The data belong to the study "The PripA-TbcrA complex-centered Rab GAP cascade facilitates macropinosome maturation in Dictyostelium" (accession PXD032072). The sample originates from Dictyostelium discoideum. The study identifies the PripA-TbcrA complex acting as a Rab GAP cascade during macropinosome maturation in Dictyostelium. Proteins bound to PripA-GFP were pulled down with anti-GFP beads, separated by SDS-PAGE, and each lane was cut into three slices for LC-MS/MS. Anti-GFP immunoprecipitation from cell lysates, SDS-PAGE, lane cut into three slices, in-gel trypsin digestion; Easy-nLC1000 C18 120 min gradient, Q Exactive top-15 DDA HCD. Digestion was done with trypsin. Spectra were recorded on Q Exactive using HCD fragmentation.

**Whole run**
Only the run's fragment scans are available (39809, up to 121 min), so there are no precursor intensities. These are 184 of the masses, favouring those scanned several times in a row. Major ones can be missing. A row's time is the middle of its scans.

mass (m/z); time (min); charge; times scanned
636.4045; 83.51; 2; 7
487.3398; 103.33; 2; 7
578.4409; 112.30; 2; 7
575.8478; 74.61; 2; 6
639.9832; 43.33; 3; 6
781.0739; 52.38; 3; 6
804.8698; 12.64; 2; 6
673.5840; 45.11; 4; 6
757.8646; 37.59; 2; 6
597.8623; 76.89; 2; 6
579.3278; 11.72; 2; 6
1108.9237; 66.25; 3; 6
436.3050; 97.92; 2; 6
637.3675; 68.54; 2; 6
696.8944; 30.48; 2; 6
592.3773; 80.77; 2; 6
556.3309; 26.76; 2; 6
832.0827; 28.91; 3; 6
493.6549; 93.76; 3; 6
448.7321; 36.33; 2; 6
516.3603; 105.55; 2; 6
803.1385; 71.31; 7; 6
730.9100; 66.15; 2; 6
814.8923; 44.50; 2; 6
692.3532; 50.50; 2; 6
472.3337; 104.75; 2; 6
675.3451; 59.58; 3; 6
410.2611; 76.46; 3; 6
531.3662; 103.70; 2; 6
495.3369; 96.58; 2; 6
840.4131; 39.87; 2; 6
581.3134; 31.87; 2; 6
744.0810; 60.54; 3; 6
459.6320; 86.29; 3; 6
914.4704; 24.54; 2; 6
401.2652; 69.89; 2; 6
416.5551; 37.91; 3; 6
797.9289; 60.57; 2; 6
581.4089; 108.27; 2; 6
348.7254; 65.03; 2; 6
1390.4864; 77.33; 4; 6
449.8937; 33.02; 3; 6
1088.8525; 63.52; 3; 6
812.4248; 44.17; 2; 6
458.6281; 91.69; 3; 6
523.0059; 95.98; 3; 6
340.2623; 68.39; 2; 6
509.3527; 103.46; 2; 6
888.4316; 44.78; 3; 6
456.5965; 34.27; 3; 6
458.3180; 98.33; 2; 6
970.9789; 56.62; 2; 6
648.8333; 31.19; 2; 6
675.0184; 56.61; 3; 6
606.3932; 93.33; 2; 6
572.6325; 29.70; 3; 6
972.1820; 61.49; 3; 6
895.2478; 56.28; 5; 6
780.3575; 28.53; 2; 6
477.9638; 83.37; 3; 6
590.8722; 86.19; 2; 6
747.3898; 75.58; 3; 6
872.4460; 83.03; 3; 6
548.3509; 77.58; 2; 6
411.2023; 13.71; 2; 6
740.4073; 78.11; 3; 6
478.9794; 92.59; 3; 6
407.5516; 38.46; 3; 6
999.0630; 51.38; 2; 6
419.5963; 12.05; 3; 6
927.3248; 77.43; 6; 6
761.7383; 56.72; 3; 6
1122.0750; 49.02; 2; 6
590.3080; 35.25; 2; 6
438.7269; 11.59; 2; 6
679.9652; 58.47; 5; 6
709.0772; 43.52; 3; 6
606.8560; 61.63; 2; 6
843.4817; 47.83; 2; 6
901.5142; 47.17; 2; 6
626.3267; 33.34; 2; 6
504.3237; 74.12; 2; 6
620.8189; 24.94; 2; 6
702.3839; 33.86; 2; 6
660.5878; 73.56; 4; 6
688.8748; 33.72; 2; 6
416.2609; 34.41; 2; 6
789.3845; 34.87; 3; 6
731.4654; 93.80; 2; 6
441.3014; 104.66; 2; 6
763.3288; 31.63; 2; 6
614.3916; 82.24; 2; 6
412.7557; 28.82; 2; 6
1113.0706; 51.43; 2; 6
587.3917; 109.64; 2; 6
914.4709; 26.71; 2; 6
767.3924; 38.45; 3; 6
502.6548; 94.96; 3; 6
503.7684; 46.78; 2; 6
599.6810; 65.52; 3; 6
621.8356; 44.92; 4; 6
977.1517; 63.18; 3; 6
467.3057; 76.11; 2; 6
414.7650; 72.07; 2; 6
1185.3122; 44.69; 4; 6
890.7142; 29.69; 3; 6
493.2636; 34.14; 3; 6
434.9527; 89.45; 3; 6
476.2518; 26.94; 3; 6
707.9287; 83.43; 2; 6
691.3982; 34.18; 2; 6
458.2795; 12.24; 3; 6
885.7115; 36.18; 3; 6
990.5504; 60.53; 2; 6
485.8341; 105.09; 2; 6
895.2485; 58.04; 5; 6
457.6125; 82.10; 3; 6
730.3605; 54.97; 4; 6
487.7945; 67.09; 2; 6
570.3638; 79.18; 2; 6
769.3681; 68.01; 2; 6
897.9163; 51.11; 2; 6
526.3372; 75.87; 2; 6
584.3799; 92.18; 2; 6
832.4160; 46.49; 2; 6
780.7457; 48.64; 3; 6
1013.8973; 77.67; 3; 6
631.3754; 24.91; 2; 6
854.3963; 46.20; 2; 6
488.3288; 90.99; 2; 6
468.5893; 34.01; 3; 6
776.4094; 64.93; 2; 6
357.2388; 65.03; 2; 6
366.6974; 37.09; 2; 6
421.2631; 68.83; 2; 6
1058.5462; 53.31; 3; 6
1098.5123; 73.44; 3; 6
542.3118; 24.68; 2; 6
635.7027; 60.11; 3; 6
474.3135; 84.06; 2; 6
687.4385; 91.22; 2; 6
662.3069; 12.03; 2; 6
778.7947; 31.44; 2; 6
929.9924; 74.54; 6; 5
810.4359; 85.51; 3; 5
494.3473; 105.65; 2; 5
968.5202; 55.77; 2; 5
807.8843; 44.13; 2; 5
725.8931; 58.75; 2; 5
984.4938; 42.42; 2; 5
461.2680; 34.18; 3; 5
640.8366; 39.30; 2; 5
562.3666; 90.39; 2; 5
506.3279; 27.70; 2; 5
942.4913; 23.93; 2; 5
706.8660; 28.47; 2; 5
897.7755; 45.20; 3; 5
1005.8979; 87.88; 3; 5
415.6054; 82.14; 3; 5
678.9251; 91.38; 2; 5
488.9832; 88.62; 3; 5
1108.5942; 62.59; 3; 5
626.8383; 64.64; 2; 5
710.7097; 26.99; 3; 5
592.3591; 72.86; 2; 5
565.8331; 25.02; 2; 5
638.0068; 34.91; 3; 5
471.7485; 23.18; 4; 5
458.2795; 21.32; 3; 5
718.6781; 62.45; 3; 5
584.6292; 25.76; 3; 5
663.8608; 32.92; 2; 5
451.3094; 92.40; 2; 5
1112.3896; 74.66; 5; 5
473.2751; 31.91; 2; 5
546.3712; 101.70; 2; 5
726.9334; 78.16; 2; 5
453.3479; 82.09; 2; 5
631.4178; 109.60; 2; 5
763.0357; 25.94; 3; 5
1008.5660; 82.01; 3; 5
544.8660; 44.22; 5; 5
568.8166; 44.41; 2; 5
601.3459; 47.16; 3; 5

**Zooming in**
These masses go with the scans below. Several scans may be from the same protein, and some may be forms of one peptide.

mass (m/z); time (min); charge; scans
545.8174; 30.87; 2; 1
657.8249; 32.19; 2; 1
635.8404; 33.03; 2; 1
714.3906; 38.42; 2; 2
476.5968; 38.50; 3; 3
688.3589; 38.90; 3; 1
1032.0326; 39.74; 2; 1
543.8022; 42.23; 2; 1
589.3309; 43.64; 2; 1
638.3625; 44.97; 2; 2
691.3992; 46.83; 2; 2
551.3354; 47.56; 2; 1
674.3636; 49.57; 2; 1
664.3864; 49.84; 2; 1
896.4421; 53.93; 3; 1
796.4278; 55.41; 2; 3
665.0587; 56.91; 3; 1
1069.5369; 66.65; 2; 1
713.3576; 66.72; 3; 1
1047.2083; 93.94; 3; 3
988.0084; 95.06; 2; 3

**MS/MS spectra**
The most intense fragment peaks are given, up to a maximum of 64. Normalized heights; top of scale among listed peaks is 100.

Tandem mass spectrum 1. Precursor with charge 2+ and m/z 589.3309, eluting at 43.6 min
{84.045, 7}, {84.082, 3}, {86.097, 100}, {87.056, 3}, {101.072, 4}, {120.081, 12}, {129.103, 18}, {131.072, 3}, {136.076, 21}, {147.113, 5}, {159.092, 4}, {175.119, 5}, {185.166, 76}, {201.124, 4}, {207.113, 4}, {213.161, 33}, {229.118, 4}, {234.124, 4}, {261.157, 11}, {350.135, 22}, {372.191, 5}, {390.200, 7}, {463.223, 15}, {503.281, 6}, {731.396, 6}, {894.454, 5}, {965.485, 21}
Peak labels:
147.113	y1 +K
261.157	y2 +N
390.200	y3 +E
503.281	y4 +I
731.396	y6 +DI
894.454	y7 +Y
965.485	y8 +A
213.161	b2 +VI
129.103	y1-18
372.191	y3-18
185.166	a2
201.124	int DI-28
229.118	int DI
350.135	int AYD
463.223	int IAYD
84.045	immonium E-18
84.082	immonium K-17
86.097	immonium L/I
87.056	immonium N
136.076	immonium Y
Proposed peptides:
#1 VIAYDIIENK, secure

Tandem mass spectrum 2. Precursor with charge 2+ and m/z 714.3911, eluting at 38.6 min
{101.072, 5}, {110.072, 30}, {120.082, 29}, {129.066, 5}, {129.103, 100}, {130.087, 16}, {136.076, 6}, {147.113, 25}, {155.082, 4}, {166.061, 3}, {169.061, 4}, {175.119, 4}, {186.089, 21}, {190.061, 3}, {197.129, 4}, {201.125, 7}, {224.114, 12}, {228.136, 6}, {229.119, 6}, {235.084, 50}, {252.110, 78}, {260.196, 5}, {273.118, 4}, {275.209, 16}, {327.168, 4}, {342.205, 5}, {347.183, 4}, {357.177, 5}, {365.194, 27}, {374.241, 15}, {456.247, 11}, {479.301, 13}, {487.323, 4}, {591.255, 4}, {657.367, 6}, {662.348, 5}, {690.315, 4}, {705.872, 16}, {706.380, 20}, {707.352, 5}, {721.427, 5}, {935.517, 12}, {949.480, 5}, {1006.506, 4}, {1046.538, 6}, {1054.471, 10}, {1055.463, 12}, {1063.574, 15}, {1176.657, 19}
Peak labels:
147.113	y1 +K
275.209	y2 +K
479.301	y4 +GF
721.427	y6 +LE
935.517	y8 +DV
1063.574	y9 +Q
1176.657	y10 +L
657.367	y11(2+) +H
252.110	b2 +NH
365.194	b3 +L
707.352	b6 +QDV
949.480	b8 +LE
1006.506	b9 +G
129.103	y1-18
130.087	y1-17
1046.538	y9-17
235.084	b2-17
347.183	b3-18
591.255	b5-17
690.315	b6-17
224.114	a2
705.872	precursor-17(2+)
342.205	int VLE
357.177	int LQD
456.247	int LQDV
101.072	immonium Q
110.072	immonium H
120.082	immonium F
706.380	precursor-17(2+) iso1
Proposed peptides:
#1 NHLQDVLEGFKK, secure

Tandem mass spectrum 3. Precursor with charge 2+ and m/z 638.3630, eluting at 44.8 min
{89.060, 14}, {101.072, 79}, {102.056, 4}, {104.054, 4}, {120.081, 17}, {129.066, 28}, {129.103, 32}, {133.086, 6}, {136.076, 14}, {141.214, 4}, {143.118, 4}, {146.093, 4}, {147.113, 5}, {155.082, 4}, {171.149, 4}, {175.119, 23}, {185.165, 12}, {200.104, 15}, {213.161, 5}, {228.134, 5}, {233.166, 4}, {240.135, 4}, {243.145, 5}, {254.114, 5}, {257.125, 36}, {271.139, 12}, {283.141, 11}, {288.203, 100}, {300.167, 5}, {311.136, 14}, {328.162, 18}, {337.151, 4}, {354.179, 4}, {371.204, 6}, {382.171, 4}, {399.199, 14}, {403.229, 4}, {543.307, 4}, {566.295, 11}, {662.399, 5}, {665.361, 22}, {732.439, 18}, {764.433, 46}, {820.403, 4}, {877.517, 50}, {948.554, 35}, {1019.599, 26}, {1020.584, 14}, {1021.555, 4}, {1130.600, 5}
Peak labels:
175.119	y1 +R
288.203	y2 +I
403.229	y3 +D
566.295	y4 +Y
665.361	y5 +V
764.433	y6 +V
877.517	y7 +I
948.554	y8 +A
1019.599	y9 +A
129.066	b2 +GA
257.125	b3 +Q
328.162	b4 +A
399.199	b5 +A
311.136	b4-17
382.171	b5-17
101.072	a2
300.167	a4
371.204	a5
185.165	int IV-28
200.104	int AQ
213.161	int IV
271.139	int AQA
136.076	immonium Y
Proposed peptides:
#1 GAQAAIVVYDIR, secure

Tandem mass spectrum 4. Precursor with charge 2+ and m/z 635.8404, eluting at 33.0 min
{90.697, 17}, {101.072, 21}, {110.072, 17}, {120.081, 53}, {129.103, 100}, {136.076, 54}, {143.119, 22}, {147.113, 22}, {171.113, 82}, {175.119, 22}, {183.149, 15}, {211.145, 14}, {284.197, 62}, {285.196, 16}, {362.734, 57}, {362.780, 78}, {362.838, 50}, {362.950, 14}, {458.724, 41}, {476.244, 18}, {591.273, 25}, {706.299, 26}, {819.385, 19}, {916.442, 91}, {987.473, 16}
Peak labels:
147.113	y1 +K
476.244	y5
591.273	y6 +N(deam)
706.299	y7 +D
819.385	y8 +I
916.442	y9 +P
458.724	y9(2+)
987.473	y10 +A
171.113	b2 +VA
284.197	b3 +I
129.103	y1-18
143.119	a2
183.149	int PI-28
211.145	int PI
Proposed peptides:
#1 VAIAPIDN(deam)GNTGK, secure

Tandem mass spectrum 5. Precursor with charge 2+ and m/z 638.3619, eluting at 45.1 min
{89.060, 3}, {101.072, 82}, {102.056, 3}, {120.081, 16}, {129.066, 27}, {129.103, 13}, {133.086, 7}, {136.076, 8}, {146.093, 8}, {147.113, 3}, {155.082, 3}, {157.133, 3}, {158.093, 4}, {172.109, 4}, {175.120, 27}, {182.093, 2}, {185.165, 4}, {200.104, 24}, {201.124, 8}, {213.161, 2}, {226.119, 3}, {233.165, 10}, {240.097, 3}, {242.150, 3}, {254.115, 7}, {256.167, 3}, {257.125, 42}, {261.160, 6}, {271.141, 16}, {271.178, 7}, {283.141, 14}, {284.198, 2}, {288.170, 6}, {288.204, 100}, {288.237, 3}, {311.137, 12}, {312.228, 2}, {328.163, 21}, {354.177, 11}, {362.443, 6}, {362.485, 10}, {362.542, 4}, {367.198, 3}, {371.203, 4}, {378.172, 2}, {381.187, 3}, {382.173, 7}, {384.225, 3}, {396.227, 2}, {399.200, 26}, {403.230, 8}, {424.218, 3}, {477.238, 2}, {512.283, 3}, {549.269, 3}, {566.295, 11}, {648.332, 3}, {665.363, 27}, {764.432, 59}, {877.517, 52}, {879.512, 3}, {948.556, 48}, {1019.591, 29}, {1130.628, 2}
The same precursor as scan 3 and at about the same time. Shared peaks include scan 3's y2, y3, y4, y5, y6, y7, y8 and y9.
Peak labels:
175.120	y1 +R
288.204	y2 +I
403.230	y3 +D
566.295	y4 +Y
665.363	y5 +V
764.432	y6 +V
877.517	y7 +I
948.556	y8 +A
1019.591	y9 +A
129.066	b2 +GA
257.125	b3 +Q
328.163	b4 +A
399.200	b5 +A
512.283	b6 +I
158.093	y1-17
271.178	y2-17
549.269	y4-17
648.332	y5-17
1130.628	y10-17
240.097	b3-17
311.137	b4-17
381.187	b5-18
382.173	b5-17
101.072	a2
371.203	a5
172.109	int AQ-28
185.165	int IV-28
200.104	int AQ
213.161	int IV
256.167	int AAI
271.141	int AQA
284.198	int AIV
312.228	int IVV
384.225	int QAAI
477.238	int VVYD
136.076	immonium Y
Proposed peptides:
#1 GAQAAIVVYDIR, secure

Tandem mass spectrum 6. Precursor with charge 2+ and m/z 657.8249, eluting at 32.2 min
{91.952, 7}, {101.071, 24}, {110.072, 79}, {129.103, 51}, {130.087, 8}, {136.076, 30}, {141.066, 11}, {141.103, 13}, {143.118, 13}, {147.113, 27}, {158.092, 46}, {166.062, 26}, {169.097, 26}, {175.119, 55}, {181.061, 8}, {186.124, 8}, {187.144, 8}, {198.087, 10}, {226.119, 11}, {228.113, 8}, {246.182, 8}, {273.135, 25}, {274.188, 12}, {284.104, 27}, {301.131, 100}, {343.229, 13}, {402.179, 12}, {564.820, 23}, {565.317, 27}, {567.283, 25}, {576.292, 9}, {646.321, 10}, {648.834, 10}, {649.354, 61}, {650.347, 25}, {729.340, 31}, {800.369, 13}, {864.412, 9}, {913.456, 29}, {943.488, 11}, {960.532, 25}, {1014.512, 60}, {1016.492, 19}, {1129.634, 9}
Peak labels:
175.119	y1 +R
729.340	y5
913.456	y7 +LA
1014.512	y8 +T
576.292	y9(2+) +H
301.131	b2 +YH
402.179	b3 +T
158.092	y1-17
567.283	y9-18(2+)
273.135	a2
141.103	int AP-28
169.097	int AP
110.072	immonium H
136.076	immonium Y
Proposed peptides:
#1 YHTLAPMYYR, secure

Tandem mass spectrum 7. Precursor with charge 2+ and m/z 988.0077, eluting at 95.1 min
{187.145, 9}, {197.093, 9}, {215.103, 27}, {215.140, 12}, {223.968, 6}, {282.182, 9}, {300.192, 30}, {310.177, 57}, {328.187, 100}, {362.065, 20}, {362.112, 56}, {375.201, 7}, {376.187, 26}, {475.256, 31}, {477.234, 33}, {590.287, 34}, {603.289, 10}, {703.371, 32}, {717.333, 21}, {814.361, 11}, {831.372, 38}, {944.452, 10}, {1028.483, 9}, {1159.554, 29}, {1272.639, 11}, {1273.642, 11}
Peak labels:
375.201	y3 +NNK
603.289	y5 +NN
717.333	y6 +N
831.372	y7 +N
944.452	y8 +L
1159.554	y10 +NT
1272.639	y11 +L
215.103	b2 +(ac)-AT
328.187	b3 +I
475.256	b4 +F
590.287	b5 +D
703.371	b6 +I
1028.483	y9-17
197.093	b2-18
310.177	b3-18
300.192	a3
187.145	int TI-28
215.140	int TI
376.187	int IFD
477.234	int TIFD
1273.642	y11 iso1
Proposed peptides:
#1 (ac)-ATIFDILNTLNNNNNNK, secure

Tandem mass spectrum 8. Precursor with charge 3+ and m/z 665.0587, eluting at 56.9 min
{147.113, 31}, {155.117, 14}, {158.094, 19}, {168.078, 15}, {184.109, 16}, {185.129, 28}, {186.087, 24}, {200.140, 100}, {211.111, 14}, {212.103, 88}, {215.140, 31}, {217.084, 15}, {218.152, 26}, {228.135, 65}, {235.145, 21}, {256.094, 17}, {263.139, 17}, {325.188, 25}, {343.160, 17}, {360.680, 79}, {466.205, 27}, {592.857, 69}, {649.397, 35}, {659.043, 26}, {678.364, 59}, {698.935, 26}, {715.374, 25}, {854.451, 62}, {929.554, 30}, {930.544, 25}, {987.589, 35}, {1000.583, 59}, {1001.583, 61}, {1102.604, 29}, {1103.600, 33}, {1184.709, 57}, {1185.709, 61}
Peak labels:
147.113	y1 +K
218.152	y2 +A
929.554	y9
1000.583	y10 +A
1184.709	y12 +AL
592.857	y12(2+)
649.397	y13(2+) +I
698.935	y14(2+) +V
186.087	b2 +QG
200.140	y2-18
168.078	b2-18
256.094	b3-17
466.205	b5-18
678.364	b7-18
158.094	a2
659.043	precursor-18(3+)
325.188	int PNI
1001.583	y10 iso1
1185.709	y12 iso1
Proposed peptides:
#1 QGSPNIVIALAGNKLDLAAK, probable

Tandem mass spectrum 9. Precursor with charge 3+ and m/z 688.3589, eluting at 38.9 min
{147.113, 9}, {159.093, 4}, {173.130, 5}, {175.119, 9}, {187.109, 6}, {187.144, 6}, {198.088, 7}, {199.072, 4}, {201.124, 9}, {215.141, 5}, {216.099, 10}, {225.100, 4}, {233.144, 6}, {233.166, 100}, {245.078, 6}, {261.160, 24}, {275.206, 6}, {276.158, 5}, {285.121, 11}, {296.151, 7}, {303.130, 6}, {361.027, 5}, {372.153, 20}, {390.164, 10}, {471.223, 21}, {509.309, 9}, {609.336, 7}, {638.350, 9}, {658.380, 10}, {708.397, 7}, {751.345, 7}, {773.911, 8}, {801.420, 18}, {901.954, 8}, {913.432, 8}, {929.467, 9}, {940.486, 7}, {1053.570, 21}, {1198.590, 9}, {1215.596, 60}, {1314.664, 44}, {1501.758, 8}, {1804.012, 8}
Peak labels:
147.113	y1 +K
275.206	y2 +K
509.309	y4 +FS
638.350	y5 +E
801.420	y6 +Y
929.467	y7 +Q
1215.596	y10 +GTQ
1314.664	y11 +V
901.954	y16(2+)
261.160	b2 +FI
1198.590	y10-17
233.166	a2
173.130	int IS-28
187.109	int SV
198.088	int SQ-18
201.124	int IS
216.099	int SQ
285.121	int SSQ-18
303.130	int SSQ
390.164	int SSQS
Proposed peptides:
#1 FISSQSVVGTQQYEFSKK, secure

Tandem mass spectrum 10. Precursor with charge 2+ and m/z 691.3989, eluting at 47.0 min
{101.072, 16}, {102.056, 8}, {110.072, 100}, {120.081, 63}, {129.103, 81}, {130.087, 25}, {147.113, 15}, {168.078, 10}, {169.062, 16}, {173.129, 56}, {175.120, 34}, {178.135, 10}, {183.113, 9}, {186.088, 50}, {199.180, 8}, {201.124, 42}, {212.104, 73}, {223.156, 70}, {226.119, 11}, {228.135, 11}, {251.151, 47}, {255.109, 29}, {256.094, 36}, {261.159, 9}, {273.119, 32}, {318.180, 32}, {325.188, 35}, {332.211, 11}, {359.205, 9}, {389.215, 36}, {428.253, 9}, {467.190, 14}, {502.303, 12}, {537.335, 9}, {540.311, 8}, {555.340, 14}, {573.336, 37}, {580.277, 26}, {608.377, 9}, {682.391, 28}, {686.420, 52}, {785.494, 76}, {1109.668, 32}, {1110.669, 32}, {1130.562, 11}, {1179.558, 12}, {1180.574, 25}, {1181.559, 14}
Against scan 8, this peptide measures about 611.37 Da lighter. The peaks in common include scan 8's b2 and y1. Moved by the same mass: scan 8's y9 to 318.180 (y3 here), y10 to 389.215 (y4 here), y12 to 573.336 (y6 here).
Peak labels:
147.113	y1 +K
261.159	y2 +N
318.180	y3 +G
389.215	y4 +A
502.303	y5 +L
573.336	y6 +A
686.420	y7 +I
785.494	y8 +V
1109.668	y11 +PNI
555.340	y11(2+)
186.088	b2 +QG
273.119	b3 +S
129.103	y1-18
130.087	y1-17
168.078	b2-18
169.062	b2-17
255.109	b3-18
256.094	b3-17
467.190	b5-17
580.277	b6-17
101.072	a1
682.391	precursor-18(2+)
212.104	int PN
228.135	int NI
325.188	int PNI
608.377	int PNIVIA
1110.669	y11 iso1
Proposed peptides:
#1 QGSPNIVIALAGNK, secure

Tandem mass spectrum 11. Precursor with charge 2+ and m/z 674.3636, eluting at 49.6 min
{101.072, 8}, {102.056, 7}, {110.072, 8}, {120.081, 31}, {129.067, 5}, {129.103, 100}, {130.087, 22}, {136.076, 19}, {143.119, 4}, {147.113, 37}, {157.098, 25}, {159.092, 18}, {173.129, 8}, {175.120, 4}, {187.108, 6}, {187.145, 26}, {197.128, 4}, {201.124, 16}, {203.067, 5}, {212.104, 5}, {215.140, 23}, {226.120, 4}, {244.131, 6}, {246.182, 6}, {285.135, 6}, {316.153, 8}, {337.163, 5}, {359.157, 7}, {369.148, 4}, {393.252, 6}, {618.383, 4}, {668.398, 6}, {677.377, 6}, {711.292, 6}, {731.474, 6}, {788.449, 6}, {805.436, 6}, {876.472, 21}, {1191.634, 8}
Peak labels:
147.113	y1 +K
246.182	y2 +V
393.252	y3 +F
677.377	y5 +HF
805.436	y6 +Q
876.472	y7 +A
1191.634	y10 +SDL
157.098	b2 +GV
244.131	b3 +S
359.157	b4 +D
130.087	y1-17
226.120	b3-18
129.103	a2
187.108	int VS
203.067	int SD
285.135	int HF
316.153	int SDL
337.163	int AQH
101.072	immonium Q
110.072	immonium H
120.081	immonium F
Proposed peptides:
#1 GVSDLAQHFFVK, secure

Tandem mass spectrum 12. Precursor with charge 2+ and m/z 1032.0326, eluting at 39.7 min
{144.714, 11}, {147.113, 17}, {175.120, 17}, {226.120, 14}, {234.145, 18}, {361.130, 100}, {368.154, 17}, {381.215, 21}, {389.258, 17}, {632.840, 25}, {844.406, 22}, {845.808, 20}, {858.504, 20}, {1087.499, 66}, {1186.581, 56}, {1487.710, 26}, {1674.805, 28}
Peak labels:
147.113	y1 +K
234.145	y2 +S
381.215	y3 +F
1087.499	y9
1186.581	y10 +V
1674.805	y15
389.258	b3 +KFI
Proposed peptides:
#1 KFISSQSVVGTQQYEFSK, probable

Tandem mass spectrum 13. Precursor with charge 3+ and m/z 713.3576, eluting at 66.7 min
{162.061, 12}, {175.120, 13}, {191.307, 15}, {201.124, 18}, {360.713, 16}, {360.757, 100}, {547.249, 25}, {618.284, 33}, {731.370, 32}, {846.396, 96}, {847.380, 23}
Peak labels:
175.120	y1 +R
547.249	y4 +ENE
618.284	y5 +A
731.370	y6 +I
846.396	y7 +D
201.124	b2 +LS
Proposed peptides:
#1 LSITEPSVFNGFDIAENER, probable

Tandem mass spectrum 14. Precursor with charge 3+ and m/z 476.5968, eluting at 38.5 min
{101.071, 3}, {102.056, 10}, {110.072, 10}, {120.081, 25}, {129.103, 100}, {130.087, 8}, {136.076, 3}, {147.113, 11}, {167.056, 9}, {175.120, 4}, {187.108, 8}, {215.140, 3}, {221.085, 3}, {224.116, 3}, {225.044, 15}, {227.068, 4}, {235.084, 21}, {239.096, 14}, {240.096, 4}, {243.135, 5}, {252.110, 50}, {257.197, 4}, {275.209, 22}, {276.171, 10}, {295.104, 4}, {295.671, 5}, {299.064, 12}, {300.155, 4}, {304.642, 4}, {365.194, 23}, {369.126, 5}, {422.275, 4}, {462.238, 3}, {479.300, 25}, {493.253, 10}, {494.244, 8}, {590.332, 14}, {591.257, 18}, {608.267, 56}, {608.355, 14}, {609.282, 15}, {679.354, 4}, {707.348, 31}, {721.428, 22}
Same neutral mass as scan 2, at another charge and at about the same time. Recurring here: scan 2's b2, b3, b6, y1, y2, y4 and y6.
Peak labels:
147.113	y1 +K
275.209	y2 +K
422.275	y3 +F
479.300	y4 +G
721.428	y6 +LE
252.110	b2 +NH
365.194	b3 +L
493.253	b4 +Q
304.642	b5(2+) +D
707.348	b6 +V
129.103	y1-18
130.087	y1-17
257.197	y2-18
590.332	y5-18
295.671	y5-18(2+)
235.084	b2-17
591.257	b5-17
224.116	a2
679.354	a6
215.140	int LE-28
243.135	int LE
276.171	int FK
300.155	int LEG
462.238	int EGFK
101.071	immonium Q
102.056	immonium E
110.072	immonium H
120.081	immonium F
Proposed peptides:
#1 NHLQDVLEGFKK, secure

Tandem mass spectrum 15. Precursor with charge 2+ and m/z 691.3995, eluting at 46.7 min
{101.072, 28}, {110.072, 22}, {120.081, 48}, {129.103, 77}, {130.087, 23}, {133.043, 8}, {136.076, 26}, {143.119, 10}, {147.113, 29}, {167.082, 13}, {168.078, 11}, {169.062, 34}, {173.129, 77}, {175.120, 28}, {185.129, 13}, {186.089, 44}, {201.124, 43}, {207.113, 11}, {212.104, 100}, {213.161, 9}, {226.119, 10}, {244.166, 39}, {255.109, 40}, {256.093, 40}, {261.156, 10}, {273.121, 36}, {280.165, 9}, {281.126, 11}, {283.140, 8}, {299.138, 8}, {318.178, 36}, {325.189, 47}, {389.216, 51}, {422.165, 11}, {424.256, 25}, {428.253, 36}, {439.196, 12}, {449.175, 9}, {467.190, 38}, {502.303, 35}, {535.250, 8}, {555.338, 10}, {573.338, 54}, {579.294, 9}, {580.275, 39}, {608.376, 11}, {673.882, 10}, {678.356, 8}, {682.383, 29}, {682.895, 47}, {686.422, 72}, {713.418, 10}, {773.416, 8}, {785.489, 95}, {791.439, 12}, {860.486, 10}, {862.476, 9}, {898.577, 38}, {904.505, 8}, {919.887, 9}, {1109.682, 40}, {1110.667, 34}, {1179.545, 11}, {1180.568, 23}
Same precursor as scan 10 and at about the same time. Shared peaks include scan 10's y3, y4, y5, y6, y7, y8, y11 and y11(2+).
Peak labels:
147.113	y1 +K
261.156	y2 +N
318.178	y3 +G
389.216	y4 +A
502.303	y5 +L
573.338	y6 +A
686.422	y7 +I
785.489	y8 +V
898.577	y9 +I
1109.682	y11 +PN
555.338	y11(2+)
186.089	b2 +QG
273.121	b3 +S
129.103	y1-18
130.087	y1-17
168.078	b2-18
169.062	b2-17
255.109	b3-18
256.093	b3-17
467.190	b5-17
579.294	b6-18
580.275	b6-17
678.356	b7-18
791.439	b8-18
862.476	b9-18
101.072	a1
682.383	precursor-18(2+)
185.129	int IA
212.104	int PN
213.161	int IV
281.126	int SPN-18
299.138	int SPN
325.189	int PNI
424.256	int PNIV
608.376	int PNIVIA
Proposed peptides:
#1 QGSPNIVIALAGNK, secure

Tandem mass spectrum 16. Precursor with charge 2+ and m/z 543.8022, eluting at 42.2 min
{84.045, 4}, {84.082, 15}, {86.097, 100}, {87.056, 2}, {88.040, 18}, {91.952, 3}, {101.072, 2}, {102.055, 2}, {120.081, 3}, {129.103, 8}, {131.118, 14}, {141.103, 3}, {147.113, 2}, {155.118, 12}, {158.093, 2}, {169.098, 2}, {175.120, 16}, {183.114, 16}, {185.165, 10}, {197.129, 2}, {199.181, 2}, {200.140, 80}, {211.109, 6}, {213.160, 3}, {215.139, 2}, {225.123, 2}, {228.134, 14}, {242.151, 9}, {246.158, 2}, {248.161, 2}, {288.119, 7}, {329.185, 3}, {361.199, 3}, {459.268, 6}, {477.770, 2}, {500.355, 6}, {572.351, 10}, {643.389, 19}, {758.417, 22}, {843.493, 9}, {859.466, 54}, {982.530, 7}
Peak labels:
175.120	y1 +R
246.158	y2 +A
459.268	y4 +NV
572.351	y5 +L
643.389	y6 +A
758.417	y7 +D
859.466	y8 +T
228.134	b2 +NL
329.185	b3 +T
158.093	y1-17
477.770	y9-18(2+)
211.109	b2-17
87.056	a1
200.140	a2
197.129	int LT-18
215.139	int LT
288.119	int TDA
86.097	immonium L/I
88.040	immonium D
Proposed peptides:
#1 NLTDALNVAR, secure

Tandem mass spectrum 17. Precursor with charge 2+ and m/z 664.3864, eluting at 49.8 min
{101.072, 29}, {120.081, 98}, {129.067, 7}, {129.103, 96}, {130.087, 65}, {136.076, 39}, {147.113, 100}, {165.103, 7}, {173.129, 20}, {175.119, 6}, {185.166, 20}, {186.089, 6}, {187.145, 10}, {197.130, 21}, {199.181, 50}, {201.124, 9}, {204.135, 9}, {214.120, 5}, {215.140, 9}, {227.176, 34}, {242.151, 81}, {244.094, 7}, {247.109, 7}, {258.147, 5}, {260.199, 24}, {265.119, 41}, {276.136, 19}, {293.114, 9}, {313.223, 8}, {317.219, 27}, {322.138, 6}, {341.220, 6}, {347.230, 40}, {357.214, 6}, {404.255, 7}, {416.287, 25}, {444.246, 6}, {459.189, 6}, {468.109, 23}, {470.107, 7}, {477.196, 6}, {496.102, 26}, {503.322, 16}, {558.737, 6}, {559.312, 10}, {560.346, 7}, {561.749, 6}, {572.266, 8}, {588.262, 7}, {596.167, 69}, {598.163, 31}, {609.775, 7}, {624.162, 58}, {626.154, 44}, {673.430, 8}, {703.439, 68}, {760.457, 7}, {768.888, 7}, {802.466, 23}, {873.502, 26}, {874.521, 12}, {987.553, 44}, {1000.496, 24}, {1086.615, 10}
Peak labels:
147.113	y1 +K
260.199	y2 +L
317.219	y3 +G
416.287	y4 +V
802.466	y8
873.502	y9 +A
987.553	y10 +N
1086.615	y11 +V
129.067	b2 +GA
242.151	b3 +L
341.220	b4 +V
129.103	y1-18
130.087	y1-17
101.072	a2
313.223	a4
Proposed peptides:
#1 GALVNASDAIVGLK, secure

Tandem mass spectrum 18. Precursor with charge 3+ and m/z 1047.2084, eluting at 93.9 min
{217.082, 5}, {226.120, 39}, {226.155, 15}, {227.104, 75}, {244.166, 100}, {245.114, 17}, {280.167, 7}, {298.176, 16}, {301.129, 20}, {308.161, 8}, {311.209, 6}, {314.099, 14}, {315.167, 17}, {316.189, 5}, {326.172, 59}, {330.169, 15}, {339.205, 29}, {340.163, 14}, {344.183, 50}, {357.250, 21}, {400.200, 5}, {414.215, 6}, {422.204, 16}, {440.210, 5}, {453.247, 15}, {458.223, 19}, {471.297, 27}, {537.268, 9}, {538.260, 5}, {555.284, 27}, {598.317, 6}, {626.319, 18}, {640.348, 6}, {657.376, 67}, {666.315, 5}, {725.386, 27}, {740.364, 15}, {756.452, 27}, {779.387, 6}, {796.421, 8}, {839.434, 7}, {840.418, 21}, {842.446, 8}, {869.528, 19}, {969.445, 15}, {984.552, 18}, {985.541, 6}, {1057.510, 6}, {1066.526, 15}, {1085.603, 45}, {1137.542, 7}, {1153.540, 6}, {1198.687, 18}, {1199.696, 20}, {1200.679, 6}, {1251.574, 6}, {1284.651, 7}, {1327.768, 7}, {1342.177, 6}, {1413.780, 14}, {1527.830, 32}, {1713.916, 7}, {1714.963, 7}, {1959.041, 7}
Peak labels:
244.166	y2 +PK
357.250	y3 +I
471.297	y4 +N
657.376	y5 +W
756.452	y6 +V
869.528	y7 +L
984.552	y8 +D
1085.603	y9 +T
1198.687	y10 +I
1413.780	y12 +SQ
1527.830	y13 +N
1713.916	y15 +SV
245.114	b2 +(ac)-TT
344.183	b3 +V
458.223	b4 +N
555.284	b5 +P
796.421	b7 +QI
226.155	y2-18
640.348	y5-17
1284.651	y23-17(2+)
227.104	b2-18
326.172	b3-18
440.210	b4-18
537.268	b5-18
538.260	b5-17
666.315	b6-17
779.387	b7-17
316.189	a3
217.082	int TD
226.120	int PQ
301.129	int WN
315.167	int TVN
330.169	int ITD
339.205	int PQI
340.163	int NPQ
400.200	int VWN
414.215	int WNI
453.247	int NPQI
626.319	int PQITDA
1199.696	y10 iso1
Proposed peptides:
#1 (ac)-TTVNPQITDAVDESVNSQITDLVWNIPK, secure

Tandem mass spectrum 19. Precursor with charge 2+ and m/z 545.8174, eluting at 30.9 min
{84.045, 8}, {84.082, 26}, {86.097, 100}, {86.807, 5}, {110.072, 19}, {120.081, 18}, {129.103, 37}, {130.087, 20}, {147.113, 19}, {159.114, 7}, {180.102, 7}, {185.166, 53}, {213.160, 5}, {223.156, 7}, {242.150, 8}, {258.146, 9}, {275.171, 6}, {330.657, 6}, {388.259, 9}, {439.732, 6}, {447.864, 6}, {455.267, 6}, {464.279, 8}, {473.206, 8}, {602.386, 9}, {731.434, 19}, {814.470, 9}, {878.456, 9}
Peak labels:
147.113	y1 +K
275.171	y2 +Q
388.259	y3 +I
602.386	y5 +TI
731.434	y6 +E
878.456	y7 +M(ox)
439.732	y7(2+)
213.160	b2 +VL
129.103	y1-18
130.087	y1-17
258.146	y2-17
814.470	y7-64
185.166	a2
242.150	int IQ
84.045	immonium E-18
84.082	immonium K-17
86.097	immonium L/I
Proposed peptides:
#1 VLM(ox)ETIIQK, secure

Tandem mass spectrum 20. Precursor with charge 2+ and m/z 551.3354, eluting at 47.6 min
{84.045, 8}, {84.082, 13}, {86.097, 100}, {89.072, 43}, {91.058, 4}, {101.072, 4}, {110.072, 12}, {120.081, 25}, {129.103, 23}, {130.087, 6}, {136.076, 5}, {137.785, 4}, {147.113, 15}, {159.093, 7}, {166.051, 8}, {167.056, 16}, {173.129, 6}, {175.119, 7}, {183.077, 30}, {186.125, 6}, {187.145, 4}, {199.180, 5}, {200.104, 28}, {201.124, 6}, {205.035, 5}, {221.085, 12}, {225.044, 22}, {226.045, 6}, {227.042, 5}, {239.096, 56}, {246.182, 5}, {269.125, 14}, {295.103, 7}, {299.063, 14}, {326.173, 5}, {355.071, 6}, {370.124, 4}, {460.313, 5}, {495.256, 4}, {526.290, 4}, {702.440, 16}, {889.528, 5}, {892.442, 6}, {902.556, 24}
Peak labels:
147.113	y1 +K
246.182	y2 +V
460.313	y4 +TL
702.440	y6 +IE
902.556	y8 +SI
200.104	b2 +AQ
129.103	y1-18
130.087	y1-17
183.077	b2-17
269.125	b3-18
84.045	immonium E-18
84.082	immonium K-17
86.097	immonium L/I
101.072	immonium Q
Proposed peptides:
#1 AQSIIETLVK, probable

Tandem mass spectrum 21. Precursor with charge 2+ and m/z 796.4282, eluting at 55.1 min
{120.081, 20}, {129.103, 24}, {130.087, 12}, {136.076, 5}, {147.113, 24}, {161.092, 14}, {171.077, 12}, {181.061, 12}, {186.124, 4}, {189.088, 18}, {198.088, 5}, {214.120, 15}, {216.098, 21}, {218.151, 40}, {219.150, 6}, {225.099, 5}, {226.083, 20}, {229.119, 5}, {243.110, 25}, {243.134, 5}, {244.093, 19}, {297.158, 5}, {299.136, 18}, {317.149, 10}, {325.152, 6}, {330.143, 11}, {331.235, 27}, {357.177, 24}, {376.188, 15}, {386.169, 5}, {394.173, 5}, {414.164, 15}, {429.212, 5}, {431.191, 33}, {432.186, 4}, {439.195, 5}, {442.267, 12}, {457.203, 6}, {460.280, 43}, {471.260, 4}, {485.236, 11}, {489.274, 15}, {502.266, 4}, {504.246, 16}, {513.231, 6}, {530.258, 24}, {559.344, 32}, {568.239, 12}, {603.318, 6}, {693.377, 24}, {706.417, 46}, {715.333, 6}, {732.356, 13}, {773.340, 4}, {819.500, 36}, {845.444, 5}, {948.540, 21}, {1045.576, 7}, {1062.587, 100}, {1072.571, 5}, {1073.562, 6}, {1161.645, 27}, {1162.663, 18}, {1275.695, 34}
Peak labels:
147.113	y1 +K
218.151	y2 +A
331.235	y3 +I
460.280	y4 +E
559.344	y5 +V
706.417	y6 +F
819.500	y7 +L
948.540	y8 +E
1062.587	y9 +N
1161.645	y10 +V
1275.695	y11 +N
189.088	b2 +TS
317.149	b3 +Q
431.191	b4 +N
530.258	b5 +V
773.340	b7 +NE
129.103	y1-18
130.087	y1-17
442.267	y4-18
693.377	y12-18(2+)
171.077	b2-18
299.136	b3-18
414.164	b4-17
513.231	b5-17
161.092	a2
502.266	a5
186.124	int NV-28
198.088	int SQ-18
214.120	int NV
216.098	int SQ
226.083	int NE-18
229.119	int VE
243.110	int QN
243.134	int EL
244.093	int NE
330.143	int SQN
357.177	int NEL
376.188	int FVE
429.212	int SQNV
457.203	int NVNE
489.274	int ELFV
504.246	int NELF
120.081	immonium F
Proposed peptides:
#1 TSQNVNELFVEIAK, secure

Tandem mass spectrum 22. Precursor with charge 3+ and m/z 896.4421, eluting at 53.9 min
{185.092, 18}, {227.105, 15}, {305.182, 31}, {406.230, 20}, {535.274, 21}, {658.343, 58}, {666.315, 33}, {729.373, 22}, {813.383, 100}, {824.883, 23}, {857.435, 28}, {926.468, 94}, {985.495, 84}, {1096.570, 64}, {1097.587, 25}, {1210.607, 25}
Peak labels:
305.182	y3 +SAK
406.230	y4 +T
535.274	y5 +E
666.315	y6 +M
813.383	y7 +F
926.468	y8 +L
1096.570	y10 +GL
1210.607	y11 +N
658.343	b6
729.373	b7 +A
857.435	b8 +Q
985.495	b9 +Q
824.883	b15(2+)
Proposed peptides:
#1 KVETAEAQQYAEENGLLFMETSAK, secure

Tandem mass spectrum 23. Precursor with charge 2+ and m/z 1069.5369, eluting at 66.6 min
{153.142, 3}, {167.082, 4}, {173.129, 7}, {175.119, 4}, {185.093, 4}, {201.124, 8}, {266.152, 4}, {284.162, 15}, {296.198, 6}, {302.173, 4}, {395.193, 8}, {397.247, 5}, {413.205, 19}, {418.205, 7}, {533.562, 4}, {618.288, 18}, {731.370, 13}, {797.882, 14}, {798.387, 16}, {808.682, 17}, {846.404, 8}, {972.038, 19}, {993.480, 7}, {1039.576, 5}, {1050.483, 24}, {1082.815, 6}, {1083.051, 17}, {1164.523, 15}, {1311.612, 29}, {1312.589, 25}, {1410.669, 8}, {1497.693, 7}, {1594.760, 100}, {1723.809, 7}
The same neutral mass as scan 13, at another charge and at about the same time. Shared peaks include scan 13's b2, y1, y5, y6 and y7.
Peak labels:
175.119	y1 +R
418.205	y3 +NE
618.288	y5 +AE
731.370	y6 +I
846.404	y7 +D
993.480	y8 +F
1050.483	y9 +G
1164.523	y10 +N
1311.612	y11 +F
1410.669	y12 +V
1497.693	y13 +S
1594.760	y14 +P
797.882	y14(2+)
1723.809	y15 +E
201.124	b2 +LS
296.198	b3-18
397.247	b4-18
173.129	a2
167.082	int PS-18
185.093	int PS
266.152	int PSV-18
284.162	int PSV
302.173	int SIT
413.205	int EPSV
798.387	y14(2+) iso1
Proposed peptides:
#1 LSITEPSVFNGFDIAENER, secure

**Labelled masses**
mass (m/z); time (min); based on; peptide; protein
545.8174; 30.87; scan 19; VLM(ox)ETIIQK; eif2s1
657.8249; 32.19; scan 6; YHTLAPMYYR; rab5A
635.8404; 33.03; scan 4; VAIAPIDN(deam)GNTGK; rab5A
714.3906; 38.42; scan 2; NHLQDVLEGFKK; -
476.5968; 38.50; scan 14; NHLQDVLEGFKK; -
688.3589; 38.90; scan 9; FISSQSVVGTQQYEFSKK; Monalysin Pore-forming domain-containing protein (C7G077)
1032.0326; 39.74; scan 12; KFISSQSVVGTQQYEFSK; Monalysin Pore-forming domain-containing protein (C7G077)
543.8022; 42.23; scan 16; NLTDALNVAR; cct3
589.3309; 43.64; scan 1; VIAYDIIENK; ldhA
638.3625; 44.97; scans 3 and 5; GAQAAIVVYDIR; rab5A
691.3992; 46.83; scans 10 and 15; QGSPNIVIALAGNK; rab5A
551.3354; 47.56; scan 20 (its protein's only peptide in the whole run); AQSIIETLVK; WKF domain-containing protein (Q54WK3) (rests on one peptide)
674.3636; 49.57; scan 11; GVSDLAQHFFVK; cct3
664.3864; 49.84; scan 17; GALVNASDAIVGLK; ldhA
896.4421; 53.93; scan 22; KVETAEAQQYAEENGLLFMETSAK; rab5A
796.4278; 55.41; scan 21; TSQNVNELFVEIAK; rab5A
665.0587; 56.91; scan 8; QGSPNIVIALAGNKLDLAAK; rab5A
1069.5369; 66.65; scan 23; LSITEPSVFNGFDIAENER; eif2s1
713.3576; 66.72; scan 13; LSITEPSVFNGFDIAENER; eif2s1
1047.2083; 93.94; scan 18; (ac)-TTVNPQITDAVDESVNSQITDLVWNIPK; Monalysin Pore-forming domain-containing protein (C7G077)
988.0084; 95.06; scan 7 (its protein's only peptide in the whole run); (ac)-ATIFDILNTLNNNNNNK; hspG12 (rests on one peptide)

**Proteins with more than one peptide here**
- Scans 1 and 17: 2 peptides of Putative D-lactate dehydrogenase (ldhA, Q54UF7). These scans cover residues 170-179 and 236-249 of its 340 residues.
- Scans 3, 4, 5, 6, 8, 10, 15, 21 and 22: 7 peptides of Ras-related protein Rab-5A (rab5A, Q86JP3). These scans cover residues 71-92, 110-129, 131-168 and 183-195 of its 201 residues.
- Scans 9, 12 and 18: 3 peptides of Monalysin Pore-forming domain-containing protein (DDB_G0295799, C7G077). These scans cover residues 2-29 and 85-103 of its 250 residues.
- Scans 11 and 16: 2 peptides of T-complex protein 1 subunit gamma (cct3, Q54TH8). These scans cover residues 294-305 and 389-398 of its 530 residues.
- Scans 13, 19 and 23: 2 peptides of Eukaryotic translation initiation factor 2 subunit 1 (eif2s1, Q869N9). These scans cover residues 153-171 and 173-181 of its 341 residues.